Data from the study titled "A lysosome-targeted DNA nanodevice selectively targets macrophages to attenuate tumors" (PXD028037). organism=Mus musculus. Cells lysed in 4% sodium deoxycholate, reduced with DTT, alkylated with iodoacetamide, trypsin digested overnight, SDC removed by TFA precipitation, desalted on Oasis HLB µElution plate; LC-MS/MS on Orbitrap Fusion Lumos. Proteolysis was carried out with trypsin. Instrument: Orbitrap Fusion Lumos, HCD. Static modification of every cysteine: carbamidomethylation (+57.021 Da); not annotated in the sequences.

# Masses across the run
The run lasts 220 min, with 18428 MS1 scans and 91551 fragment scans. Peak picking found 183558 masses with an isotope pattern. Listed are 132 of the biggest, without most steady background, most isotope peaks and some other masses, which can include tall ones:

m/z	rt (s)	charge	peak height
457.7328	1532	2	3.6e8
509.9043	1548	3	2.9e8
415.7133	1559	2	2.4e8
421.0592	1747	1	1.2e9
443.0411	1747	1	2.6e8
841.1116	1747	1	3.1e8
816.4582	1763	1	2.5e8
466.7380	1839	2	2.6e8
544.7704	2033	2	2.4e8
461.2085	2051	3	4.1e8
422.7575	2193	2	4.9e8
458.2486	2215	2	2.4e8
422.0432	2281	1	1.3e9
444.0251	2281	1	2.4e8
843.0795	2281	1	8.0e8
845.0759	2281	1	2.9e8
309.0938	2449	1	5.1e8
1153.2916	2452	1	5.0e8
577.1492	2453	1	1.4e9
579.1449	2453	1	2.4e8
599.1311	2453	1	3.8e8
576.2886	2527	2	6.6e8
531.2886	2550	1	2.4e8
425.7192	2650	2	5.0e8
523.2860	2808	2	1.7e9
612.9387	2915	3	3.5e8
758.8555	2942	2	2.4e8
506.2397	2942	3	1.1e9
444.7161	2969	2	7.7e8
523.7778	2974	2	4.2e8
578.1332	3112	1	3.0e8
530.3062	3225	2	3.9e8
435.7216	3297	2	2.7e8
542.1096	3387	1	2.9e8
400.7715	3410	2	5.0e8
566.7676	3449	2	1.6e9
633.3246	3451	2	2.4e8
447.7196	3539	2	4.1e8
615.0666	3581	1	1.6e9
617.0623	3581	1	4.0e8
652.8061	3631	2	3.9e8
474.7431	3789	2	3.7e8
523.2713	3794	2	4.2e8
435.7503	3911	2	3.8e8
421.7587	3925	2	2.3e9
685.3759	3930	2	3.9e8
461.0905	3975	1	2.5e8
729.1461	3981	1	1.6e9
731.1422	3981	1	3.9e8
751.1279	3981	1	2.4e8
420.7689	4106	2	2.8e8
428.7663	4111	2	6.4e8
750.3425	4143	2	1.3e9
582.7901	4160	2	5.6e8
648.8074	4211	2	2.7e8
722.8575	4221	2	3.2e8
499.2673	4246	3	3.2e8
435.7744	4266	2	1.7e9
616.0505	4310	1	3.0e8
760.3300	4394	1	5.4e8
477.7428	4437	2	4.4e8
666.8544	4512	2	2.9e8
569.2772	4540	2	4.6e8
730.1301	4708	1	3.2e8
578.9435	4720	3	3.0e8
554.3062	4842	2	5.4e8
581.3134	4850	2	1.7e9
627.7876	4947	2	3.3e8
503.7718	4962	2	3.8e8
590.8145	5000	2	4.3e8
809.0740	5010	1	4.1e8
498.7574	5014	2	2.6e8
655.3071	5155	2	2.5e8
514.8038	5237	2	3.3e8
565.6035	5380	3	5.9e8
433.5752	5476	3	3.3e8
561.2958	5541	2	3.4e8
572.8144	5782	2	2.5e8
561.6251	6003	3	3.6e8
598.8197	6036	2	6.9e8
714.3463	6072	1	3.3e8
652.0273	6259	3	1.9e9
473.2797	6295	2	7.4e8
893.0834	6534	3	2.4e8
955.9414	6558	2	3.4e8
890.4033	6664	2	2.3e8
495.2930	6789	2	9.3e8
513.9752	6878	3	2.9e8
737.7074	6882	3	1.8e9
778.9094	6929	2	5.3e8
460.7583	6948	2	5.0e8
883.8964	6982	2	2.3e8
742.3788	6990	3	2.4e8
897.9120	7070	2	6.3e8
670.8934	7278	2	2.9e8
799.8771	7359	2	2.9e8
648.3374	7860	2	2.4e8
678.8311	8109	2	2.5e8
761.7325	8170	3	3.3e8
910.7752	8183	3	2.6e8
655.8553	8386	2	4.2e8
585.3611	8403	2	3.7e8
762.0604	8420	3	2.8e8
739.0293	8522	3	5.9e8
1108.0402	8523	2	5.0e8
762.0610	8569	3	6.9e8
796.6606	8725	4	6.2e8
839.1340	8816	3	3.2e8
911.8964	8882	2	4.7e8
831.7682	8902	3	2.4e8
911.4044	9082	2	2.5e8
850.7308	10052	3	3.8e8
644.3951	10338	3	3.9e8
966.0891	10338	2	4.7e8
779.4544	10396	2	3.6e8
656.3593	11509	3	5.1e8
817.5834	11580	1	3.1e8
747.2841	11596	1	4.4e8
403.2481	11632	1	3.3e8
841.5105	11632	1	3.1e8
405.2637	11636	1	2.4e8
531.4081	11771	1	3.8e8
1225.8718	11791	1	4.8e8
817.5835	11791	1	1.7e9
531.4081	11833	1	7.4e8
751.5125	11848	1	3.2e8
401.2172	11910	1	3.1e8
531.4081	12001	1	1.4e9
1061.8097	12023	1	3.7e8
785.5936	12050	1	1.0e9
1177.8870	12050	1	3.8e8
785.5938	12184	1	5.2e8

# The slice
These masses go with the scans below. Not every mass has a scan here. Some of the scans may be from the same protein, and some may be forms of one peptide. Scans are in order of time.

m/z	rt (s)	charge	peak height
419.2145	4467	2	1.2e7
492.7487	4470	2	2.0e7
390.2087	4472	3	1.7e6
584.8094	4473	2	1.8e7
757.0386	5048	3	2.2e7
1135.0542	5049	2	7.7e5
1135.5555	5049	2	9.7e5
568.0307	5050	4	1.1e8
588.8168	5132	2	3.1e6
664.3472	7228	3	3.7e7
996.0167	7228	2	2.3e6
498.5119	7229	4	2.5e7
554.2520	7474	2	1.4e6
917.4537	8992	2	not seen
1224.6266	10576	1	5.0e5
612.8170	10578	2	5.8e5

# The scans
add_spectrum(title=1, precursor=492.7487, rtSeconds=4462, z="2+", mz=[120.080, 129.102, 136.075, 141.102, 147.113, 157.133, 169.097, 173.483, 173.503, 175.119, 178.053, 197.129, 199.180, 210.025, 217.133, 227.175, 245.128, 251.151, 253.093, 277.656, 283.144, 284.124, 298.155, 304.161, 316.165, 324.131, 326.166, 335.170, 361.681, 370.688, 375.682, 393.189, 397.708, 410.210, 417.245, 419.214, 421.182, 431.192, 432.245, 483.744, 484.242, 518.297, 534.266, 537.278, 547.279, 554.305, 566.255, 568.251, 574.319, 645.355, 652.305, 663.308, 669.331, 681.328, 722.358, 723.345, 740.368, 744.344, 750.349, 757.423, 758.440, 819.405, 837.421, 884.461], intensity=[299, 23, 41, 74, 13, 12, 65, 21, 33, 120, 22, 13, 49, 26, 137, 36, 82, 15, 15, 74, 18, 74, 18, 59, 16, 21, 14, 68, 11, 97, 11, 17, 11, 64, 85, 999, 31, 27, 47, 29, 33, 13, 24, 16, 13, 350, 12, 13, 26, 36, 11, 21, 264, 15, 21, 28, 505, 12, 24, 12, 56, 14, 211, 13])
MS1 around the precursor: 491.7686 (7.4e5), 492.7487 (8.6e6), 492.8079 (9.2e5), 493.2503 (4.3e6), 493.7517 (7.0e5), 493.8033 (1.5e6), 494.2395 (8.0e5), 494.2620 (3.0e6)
Ion assignments: 120.080 imm F | 141.102 int(PA-CO) | 169.097 int(PA) | 175.119 y1+ | 217.133 a2+ | 245.128 b2+ | 251.151 int(HI) | 253.093 int(DH) | 277.656 y4++ | 284.124 int(PAD) | 298.155 b3-H2O+ | 304.161 y2+ | 316.165 b3+ | 324.131 int(ADH) | 326.166 y5-H2O++ | 335.170 y5++ | 361.681 y6-H2O++ | 370.688 y6++ | 410.210 y7-H2O++ | 417.245 y3+ | 419.214 y7++ | 421.182 int(PADH) | 431.192 b4+ | 483.744 prec-H2O++ | 484.242 prec-H2O++ M+1 | 534.266 int(PADHI) | 537.278 y4-NH3+ | 554.305 y4+ | 568.251 b5+ | 652.305 y5-NH3+ | 663.308 int(PADHIE) | 669.331 y5+ | 722.358 y6-H2O+ | 723.345 y6-NH3+ | 740.368 y6+ | 819.405 y7-H2O+ | 837.421 y7+
What it could be:
#1 FPADHIER - 99%
From: Cis-aconitate decarboxylase (Acod1, P54987)

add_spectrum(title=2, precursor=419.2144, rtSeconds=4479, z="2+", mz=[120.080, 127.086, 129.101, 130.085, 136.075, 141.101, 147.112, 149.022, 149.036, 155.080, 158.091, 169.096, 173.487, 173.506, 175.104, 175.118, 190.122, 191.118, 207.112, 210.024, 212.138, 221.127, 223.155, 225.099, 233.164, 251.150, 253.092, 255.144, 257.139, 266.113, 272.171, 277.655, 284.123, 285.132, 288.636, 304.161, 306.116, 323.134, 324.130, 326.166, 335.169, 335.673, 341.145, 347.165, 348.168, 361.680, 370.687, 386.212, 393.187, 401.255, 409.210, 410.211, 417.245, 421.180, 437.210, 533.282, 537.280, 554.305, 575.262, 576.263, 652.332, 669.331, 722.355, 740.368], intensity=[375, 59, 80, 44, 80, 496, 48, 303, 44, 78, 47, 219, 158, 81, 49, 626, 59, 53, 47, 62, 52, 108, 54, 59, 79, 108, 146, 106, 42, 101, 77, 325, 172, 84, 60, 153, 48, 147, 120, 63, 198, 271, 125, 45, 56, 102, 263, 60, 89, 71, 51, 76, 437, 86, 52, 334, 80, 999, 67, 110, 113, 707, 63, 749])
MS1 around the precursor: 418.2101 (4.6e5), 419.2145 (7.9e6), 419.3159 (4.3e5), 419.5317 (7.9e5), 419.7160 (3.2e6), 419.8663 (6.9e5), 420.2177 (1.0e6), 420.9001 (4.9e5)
Compared with scan 1, the neutral mass is about 147.07 Da lighter. Shared peaks include that scan's y2+, y3+, y4+, y4++, y5+, y5++, y6+ and y6++. Moved by the same mass: scan 1's b3+ to 169.096 (b2+ here), b4+ to 284.123 (b3+ here), b5+ to 421.180 (b4+ here).
Ion assignments: 141.101 a2+ | 158.091 y1-NH3+ | 169.096 b2+ | 175.118 y1+ | 223.155 int(HI-CO) | 225.099 int(DH-CO) | 251.150 int(HI) | 253.092 int(DH) | 266.113 b3-H2O+ | 277.655 y4++ | 284.123 b3+ | 304.161 y2+ | 324.130 int(ADH) | 326.166 y5-H2O++ | 335.169 y5++ | 361.680 y6-H2O++ | 370.687 y6++ | 393.187 a4+ | 410.211 prec-H2O++ | 417.245 y3+ | 421.180 b4+ | 437.210 int(ADHI) | 537.280 y4-NH3+ | 554.305 y4+ | 669.331 y5+ | 722.355 y6-H2O+ | 740.368 y6+
What it could be:
#1 PADHIER - 99%
From: Cis-aconitate decarboxylase (Acod1, P54987)

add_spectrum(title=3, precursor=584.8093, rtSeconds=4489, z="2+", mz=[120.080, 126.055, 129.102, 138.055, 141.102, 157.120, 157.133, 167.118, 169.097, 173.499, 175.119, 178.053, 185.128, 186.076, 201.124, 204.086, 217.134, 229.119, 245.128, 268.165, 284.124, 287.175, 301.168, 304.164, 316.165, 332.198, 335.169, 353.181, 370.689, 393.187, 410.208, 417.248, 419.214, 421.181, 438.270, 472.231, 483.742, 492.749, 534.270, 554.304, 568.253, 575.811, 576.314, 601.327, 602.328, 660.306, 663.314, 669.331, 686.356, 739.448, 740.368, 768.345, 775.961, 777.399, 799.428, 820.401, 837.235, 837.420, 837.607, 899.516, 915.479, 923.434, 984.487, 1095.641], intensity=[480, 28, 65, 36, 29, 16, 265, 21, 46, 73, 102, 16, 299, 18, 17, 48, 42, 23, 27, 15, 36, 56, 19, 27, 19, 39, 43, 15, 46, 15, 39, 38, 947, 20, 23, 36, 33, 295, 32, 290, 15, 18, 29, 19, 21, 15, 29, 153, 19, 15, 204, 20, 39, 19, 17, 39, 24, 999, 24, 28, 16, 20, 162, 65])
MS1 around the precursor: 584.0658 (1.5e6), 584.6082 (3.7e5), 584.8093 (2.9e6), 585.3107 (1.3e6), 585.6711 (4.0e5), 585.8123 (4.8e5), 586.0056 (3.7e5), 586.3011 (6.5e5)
Compared with scan 1, the neutral mass is about 184.12 Da heavier. The peaks in common include that scan's y3+, y4+, y5+, y5++, y6+, y6++, y7+ and y7++.
Ion assignments: 120.080 imm F | 141.102 int(PA-CO) | 157.133 a2+ | 167.118 b2-H2O+ | 169.097 int(PA) | 175.119 y1+ | 185.128 b2+ | 217.134 int(FP-CO) | 245.128 int(FP) | 284.124 int(PAD) | 304.164 y2+ | 316.165 int(FPA) | 332.198 b3+ | 335.169 y5++ | 370.689 y6++ | 410.208 y7-H2O++ | 417.248 y3+ | 419.214 y7++ | 421.181 int(PADH) | 483.742 y8-H2O++ | 492.749 y8++ | 534.270 int(PADHI) | 554.304 y4+ | 663.314 int(PADHIE) | 669.331 y5+ | 740.368 y6+ | 820.401 y7-NH3+ | 837.420 y7+ | 984.487 y8+
What it could be:
#1 ALFPADHIER - 99%
From: Cis-aconitate decarboxylase (Acod1, P54987)

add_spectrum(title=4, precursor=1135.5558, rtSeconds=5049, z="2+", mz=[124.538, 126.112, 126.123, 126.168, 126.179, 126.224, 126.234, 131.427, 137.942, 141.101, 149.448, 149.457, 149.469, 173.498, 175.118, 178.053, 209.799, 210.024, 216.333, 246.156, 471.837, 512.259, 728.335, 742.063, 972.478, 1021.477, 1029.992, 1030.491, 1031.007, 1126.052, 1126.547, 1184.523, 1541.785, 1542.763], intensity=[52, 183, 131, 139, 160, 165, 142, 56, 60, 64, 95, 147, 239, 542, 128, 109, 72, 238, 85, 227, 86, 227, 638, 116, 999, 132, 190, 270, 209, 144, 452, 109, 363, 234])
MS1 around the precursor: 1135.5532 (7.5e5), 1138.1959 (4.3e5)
Ion assignments: 175.118 y1+ | 246.156 y2+ | 512.259 y4+ | 728.335 y6+ | 972.478 y16++ | 1021.477 y17-NH3++ | 1029.992 y17++ | 1030.491 y17++ M+1 | 1126.052 prec-H2O++ | 1126.547 prec-NH3++ | 1184.523 y10+ | 1541.785 b13+
What it could be:
#1 IPDVQYVNRPFPDSEHEAR selected as M+1 - 90%
From: Cis-aconitate decarboxylase (Acod1, P54987)

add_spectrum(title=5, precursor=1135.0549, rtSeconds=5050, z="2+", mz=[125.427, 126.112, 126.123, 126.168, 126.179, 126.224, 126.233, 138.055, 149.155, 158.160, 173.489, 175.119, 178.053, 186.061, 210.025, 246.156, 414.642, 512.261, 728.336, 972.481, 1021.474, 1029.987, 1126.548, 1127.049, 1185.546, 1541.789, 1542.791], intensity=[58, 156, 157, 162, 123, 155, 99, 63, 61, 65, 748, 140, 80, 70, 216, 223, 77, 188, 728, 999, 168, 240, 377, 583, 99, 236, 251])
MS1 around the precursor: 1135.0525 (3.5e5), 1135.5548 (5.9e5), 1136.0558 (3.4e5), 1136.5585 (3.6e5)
Ion assignments: 175.119 y1+ | 246.156 y2+ | 512.261 y4+ | 728.336 y6+ | 972.481 y16++ | 1021.474 y17-NH3++ | 1029.987 y17++ | 1126.548 prec-NH3++ | 1127.049 prec-NH3++ M+1 | 1541.789 b13+ | 1542.791 b13+ M+1
What it could be:
#1 IPDVQYVNRPFPDSEHEAR - 90%
From: Cis-aconitate decarboxylase (Acod1, P54987)

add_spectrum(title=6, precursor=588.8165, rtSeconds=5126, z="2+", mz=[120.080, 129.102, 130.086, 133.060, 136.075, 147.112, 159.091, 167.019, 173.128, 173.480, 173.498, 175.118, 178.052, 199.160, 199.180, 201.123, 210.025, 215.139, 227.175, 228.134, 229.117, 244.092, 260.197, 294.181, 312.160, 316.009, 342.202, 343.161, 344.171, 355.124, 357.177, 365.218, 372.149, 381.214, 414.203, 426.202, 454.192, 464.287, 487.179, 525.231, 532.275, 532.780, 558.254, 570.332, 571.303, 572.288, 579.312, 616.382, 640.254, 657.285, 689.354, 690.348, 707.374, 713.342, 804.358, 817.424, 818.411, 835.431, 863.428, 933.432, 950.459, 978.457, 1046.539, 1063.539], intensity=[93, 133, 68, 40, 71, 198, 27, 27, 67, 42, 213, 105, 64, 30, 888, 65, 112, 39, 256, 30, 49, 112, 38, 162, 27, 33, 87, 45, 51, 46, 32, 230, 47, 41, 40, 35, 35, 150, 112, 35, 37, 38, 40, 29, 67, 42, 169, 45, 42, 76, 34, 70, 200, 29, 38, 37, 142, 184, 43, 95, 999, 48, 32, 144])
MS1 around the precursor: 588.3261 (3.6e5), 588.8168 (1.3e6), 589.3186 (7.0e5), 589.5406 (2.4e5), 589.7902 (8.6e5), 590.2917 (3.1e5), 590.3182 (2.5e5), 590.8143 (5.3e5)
Ion assignments: 120.080 imm F | 129.102 y1-H2O+ | 130.086 y1-NH3+ | 147.112 y1+ | 199.180 a2+ | 201.123 int(LD-CO) | 227.175 b2+ | 229.117 int(LD) | 244.092 int(DQ) | 294.181 y2+ | 342.202 b3+ | 343.161 int(QDV) | 357.177 int(LDQ) | 365.218 y3+ | 372.149 int(DQQ) | 464.287 y4+ | 487.179 int(DQQD) | 532.275 y9++ | 532.780 y9++ M+1 | 579.312 y5+ | 689.354 y6-H2O+ | 690.348 y6-NH3+ | 707.374 y6+ | 713.342 b6+ | 817.424 y7-H2O+ | 818.411 y7-NH3+ | 835.431 y7+ | 933.432 y8-NH3+ | 950.459 y8+ | 1063.539 y9+
What it could be:
#1 LLDQQDVAFK - 99%
From: Cis-aconitate decarboxylase (Acod1, P54987)

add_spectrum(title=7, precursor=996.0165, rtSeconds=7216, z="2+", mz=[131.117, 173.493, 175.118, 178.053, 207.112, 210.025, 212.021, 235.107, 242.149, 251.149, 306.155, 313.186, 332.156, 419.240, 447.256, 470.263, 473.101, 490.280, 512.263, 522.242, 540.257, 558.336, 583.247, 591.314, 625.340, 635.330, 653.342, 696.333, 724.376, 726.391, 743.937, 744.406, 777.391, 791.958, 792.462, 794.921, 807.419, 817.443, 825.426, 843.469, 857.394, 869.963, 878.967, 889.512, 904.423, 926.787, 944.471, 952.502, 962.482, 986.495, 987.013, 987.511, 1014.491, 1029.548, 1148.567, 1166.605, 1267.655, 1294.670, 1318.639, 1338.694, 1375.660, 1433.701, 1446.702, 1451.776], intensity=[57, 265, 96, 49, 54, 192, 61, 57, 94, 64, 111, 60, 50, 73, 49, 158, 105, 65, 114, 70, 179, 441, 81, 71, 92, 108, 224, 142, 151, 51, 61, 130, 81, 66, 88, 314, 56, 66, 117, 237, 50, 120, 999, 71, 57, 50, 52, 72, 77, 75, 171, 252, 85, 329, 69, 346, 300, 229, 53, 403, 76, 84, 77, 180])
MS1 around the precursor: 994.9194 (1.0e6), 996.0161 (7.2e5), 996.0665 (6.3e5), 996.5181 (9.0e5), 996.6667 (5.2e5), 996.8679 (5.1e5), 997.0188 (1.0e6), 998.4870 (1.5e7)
Ion assignments: 175.118 y1+ | 207.112 a2+ | 235.107 b2+ | 242.149 int(AAV) | 251.149 int(HL) | 306.155 int(PAH) | 313.186 int(AAAV) | 332.156 b3+ | 419.240 int(PAHL) | 490.280 int(PAHLA) | 512.263 a5+ | 522.242 b5-H2O+ | 540.257 b5+ | 558.336 y6+ | 635.330 b6-H2O+ | 653.342 b6+ | 724.376 b7+ | 726.391 y14++ | 744.406 y8+ | 794.921 y15++ | 807.419 b8-H2O+ | 825.426 b8+ | 843.469 y9+ | 869.963 y17-H2O++ | 878.967 y17++ | 944.471 b9-H2O+ | 952.502 y18++ | 962.482 b9+ | 987.013 prec-H2O++ | 987.511 prec-NH3++ | 1029.548 y10+ | 1148.567 b10+ | 1166.605 y11+ | 1267.655 y12+ | 1338.694 y13+ | 1433.701 b13+ | 1451.776 y14+
What it could be:
#1 SFPAHLATHWVADAAAAVR - 99%
From: Cis-aconitate decarboxylase (Acod1, P54987)

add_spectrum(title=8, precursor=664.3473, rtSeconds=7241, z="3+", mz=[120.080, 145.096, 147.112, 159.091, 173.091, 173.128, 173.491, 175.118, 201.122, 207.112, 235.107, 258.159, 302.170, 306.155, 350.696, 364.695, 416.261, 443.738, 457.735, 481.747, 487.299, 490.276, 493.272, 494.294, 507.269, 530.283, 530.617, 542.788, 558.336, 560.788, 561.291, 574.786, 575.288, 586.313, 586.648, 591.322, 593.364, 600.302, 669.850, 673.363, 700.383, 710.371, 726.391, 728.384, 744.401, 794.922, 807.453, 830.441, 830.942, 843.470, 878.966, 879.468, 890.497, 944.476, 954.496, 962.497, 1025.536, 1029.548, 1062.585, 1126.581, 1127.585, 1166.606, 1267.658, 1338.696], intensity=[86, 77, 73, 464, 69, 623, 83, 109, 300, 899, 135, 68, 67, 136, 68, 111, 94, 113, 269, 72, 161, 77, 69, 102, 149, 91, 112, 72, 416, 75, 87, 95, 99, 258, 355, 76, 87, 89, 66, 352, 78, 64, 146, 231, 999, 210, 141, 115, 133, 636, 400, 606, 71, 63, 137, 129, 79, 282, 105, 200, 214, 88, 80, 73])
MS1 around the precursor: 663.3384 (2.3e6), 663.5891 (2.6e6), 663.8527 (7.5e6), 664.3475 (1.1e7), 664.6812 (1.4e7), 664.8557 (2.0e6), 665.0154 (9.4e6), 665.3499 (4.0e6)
The same neutral mass as scan 7, at another charge and at about the same time. The peaks in common include scan 7's y9+, y10+, y11+, y12+, y13+, y14++, y15++ and y17++.
Ion assignments: 120.080 imm F | 145.096 int(AT-CO) | 159.091 imm W | 173.091 int(AT) | 175.118 y1+ | 207.112 a2+ | 235.107 b2+ | 306.155 int(PAH) | 416.261 y4+ | 481.747 b9++ | 487.299 y5+ | 490.276 int(PAHLA) | 558.336 y6+ | 574.786 b10++ | 575.288 b10++ M+1 | 586.313 y17+++ | 586.648 y17+++ M+1 | 591.322 int(PAHLAT) | 669.850 y13++ | 673.363 y7+ | 726.391 y14++ | 744.401 y8+ | 794.922 y15++ | 830.441 y16++ | 830.942 y16++ M+1 | 843.470 y9+ | 878.966 y17++ | 879.468 y17++ M+1 | 944.476 b9-H2O+ | 1029.548 y10+ | 1166.606 y11+ | 1267.658 y12+ | 1338.696 y13+
What it could be:
#1 SFPAHLATHWVADAAAAVR - 99%
From: Cis-aconitate decarboxylase (Acod1, P54987)
Probable co-eluting peptide: TVTAM[Oxidation]DVVYALK [z=2] - 147.112 y1+ | 201.122 b2+ | 302.170 b3+ | 593.364 y5+ | 954.496 y8+ | 1025.536 y9+ | 1126.581 y10+

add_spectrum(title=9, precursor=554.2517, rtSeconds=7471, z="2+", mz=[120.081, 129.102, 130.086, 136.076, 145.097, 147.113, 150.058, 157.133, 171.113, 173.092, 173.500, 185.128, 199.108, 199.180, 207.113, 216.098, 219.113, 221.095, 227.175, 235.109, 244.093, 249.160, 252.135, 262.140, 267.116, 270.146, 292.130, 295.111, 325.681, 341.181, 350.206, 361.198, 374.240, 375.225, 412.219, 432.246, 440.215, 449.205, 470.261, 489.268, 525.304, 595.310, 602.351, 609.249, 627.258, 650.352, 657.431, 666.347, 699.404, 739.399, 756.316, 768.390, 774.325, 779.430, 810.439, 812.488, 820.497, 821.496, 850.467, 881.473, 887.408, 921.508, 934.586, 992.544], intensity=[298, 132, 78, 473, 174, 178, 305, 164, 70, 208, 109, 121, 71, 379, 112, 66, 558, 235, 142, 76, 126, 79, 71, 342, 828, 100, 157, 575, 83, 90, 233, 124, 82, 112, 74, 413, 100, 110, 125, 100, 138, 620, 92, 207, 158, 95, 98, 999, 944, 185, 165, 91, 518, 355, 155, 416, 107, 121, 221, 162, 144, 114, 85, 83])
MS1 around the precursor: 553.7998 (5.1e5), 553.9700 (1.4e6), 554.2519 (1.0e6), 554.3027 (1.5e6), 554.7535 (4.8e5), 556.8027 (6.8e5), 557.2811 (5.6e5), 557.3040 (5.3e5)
Ion assignments: 120.081 imm F | 150.058 y1+ | 221.095 y2+ | 609.249 b6-H2O+ | 627.258 b6+ | 756.316 b7-H2O+ | 774.325 b7+ | 887.408 b8+
What it could be:
#1 HGMEATFLAM - 75%
From: Cis-aconitate decarboxylase (Acod1, P54987), if the peptide is right

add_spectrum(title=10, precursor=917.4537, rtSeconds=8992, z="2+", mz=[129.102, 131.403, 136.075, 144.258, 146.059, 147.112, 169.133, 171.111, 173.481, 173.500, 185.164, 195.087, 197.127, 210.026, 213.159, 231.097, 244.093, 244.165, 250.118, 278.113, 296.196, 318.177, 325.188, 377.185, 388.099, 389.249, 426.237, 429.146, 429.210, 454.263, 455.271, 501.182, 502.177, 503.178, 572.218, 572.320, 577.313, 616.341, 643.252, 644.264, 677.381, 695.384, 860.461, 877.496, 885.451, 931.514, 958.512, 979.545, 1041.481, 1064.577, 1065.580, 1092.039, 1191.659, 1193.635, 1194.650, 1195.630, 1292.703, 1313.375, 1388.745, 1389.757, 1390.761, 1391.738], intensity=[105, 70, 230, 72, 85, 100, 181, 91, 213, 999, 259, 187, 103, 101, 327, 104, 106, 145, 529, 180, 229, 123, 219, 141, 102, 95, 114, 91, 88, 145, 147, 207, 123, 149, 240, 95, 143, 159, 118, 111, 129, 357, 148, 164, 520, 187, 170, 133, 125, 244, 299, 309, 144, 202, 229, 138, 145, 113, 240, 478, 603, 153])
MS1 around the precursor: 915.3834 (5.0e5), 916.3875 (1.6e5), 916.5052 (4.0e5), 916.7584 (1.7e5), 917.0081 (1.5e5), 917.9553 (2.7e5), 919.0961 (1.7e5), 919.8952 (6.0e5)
Ion assignments: 129.102 y1-H2O+ | 147.112 y1+ | 195.087 b2+ | 318.177 y3+ | 429.210 y4-NH3+ | 616.341 y6+ | 643.252 b6+ | 860.461 y8+ | 885.451 prec-CH4SO++ | 931.514 y9+ | 1041.481 b10-CH4SO+ | 1191.659 y11+ | 1292.703 y12+
What it could be:
#1 HGM[Oxidation]EATFLAMLGLQGNK - 90%
From: Cis-aconitate decarboxylase (Acod1, P54987)

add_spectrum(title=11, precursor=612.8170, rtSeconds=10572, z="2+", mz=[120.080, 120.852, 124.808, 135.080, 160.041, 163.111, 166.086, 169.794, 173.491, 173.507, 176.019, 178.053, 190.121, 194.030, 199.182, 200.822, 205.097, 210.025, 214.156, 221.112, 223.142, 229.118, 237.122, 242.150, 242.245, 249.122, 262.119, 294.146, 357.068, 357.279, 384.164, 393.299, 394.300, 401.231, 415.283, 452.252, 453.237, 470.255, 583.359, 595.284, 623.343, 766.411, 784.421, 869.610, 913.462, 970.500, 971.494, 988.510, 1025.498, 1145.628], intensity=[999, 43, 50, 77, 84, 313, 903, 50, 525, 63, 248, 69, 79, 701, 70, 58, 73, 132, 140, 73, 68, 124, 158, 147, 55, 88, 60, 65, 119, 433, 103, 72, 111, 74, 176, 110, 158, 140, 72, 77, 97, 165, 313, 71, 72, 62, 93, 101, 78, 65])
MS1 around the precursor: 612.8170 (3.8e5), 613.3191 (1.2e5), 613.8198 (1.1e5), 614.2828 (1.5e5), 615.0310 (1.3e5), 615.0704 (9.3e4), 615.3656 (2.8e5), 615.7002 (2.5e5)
Ion assignments: 120.080 imm F | 166.086 y1+ | 205.097 int(GF) | 214.156 a2+ | 229.118 int(LD) | 237.122 y2+ | 242.150 b2+ | 262.119 int(GFG) | 294.146 y3+ | 452.252 b4-H2O+ | 453.237 b4-NH3+ | 470.255 b4+ | 623.343 b6-NH3+ | 766.411 b8-H2O+ | 784.421 b8+ | 913.462 b9-H2O+ | 970.500 b10-H2O+ | 971.494 b10-NH3+ | 988.510 b10+
What it could be:
#1 QILDLGSGFGAF - 99%
From: Cis-aconitate decarboxylase (Acod1, P54987)

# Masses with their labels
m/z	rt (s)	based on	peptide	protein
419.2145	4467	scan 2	PADHIER	Acod1
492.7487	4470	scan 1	FPADHIER	Acod1
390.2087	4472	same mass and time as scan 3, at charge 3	ALFPADHIER	Acod1
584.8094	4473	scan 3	ALFPADHIER	Acod1
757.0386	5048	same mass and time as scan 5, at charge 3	IPDVQYVNRPFPDSEHEAR	Acod1
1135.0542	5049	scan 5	IPDVQYVNRPFPDSEHEAR	Acod1
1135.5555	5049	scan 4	IPDVQYVNRPFPDSEHEAR selected as M+1	Acod1
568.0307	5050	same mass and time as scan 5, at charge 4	IPDVQYVNRPFPDSEHEAR	Acod1
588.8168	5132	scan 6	LLDQQDVAFK	Acod1
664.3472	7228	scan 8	SFPAHLATHWVADAAAAVR	Acod1
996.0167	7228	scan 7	SFPAHLATHWVADAAAAVR	Acod1
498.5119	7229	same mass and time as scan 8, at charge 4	SFPAHLATHWVADAAAAVR	Acod1
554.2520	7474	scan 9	HGMEATFLAM (uncertain)	Acod1, if the peptide is right
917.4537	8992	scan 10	HGM[Oxidation]EATFLAMLGLQGNK	Acod1
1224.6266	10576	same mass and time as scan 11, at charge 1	QILDLGSGFGAF	Acod1
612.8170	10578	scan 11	QILDLGSGFGAF	Acod1

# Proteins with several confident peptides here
- Scans 1, 2, 3, 4, 5, 6, 7, 8, 10 and 11: 8 peptides of Cis-aconitate decarboxylase (Acod1, P54987). These scans cover residues 217-245, 263-291, 300-309 and 314-332 of its 488 residues. Scan 9 may belong here too.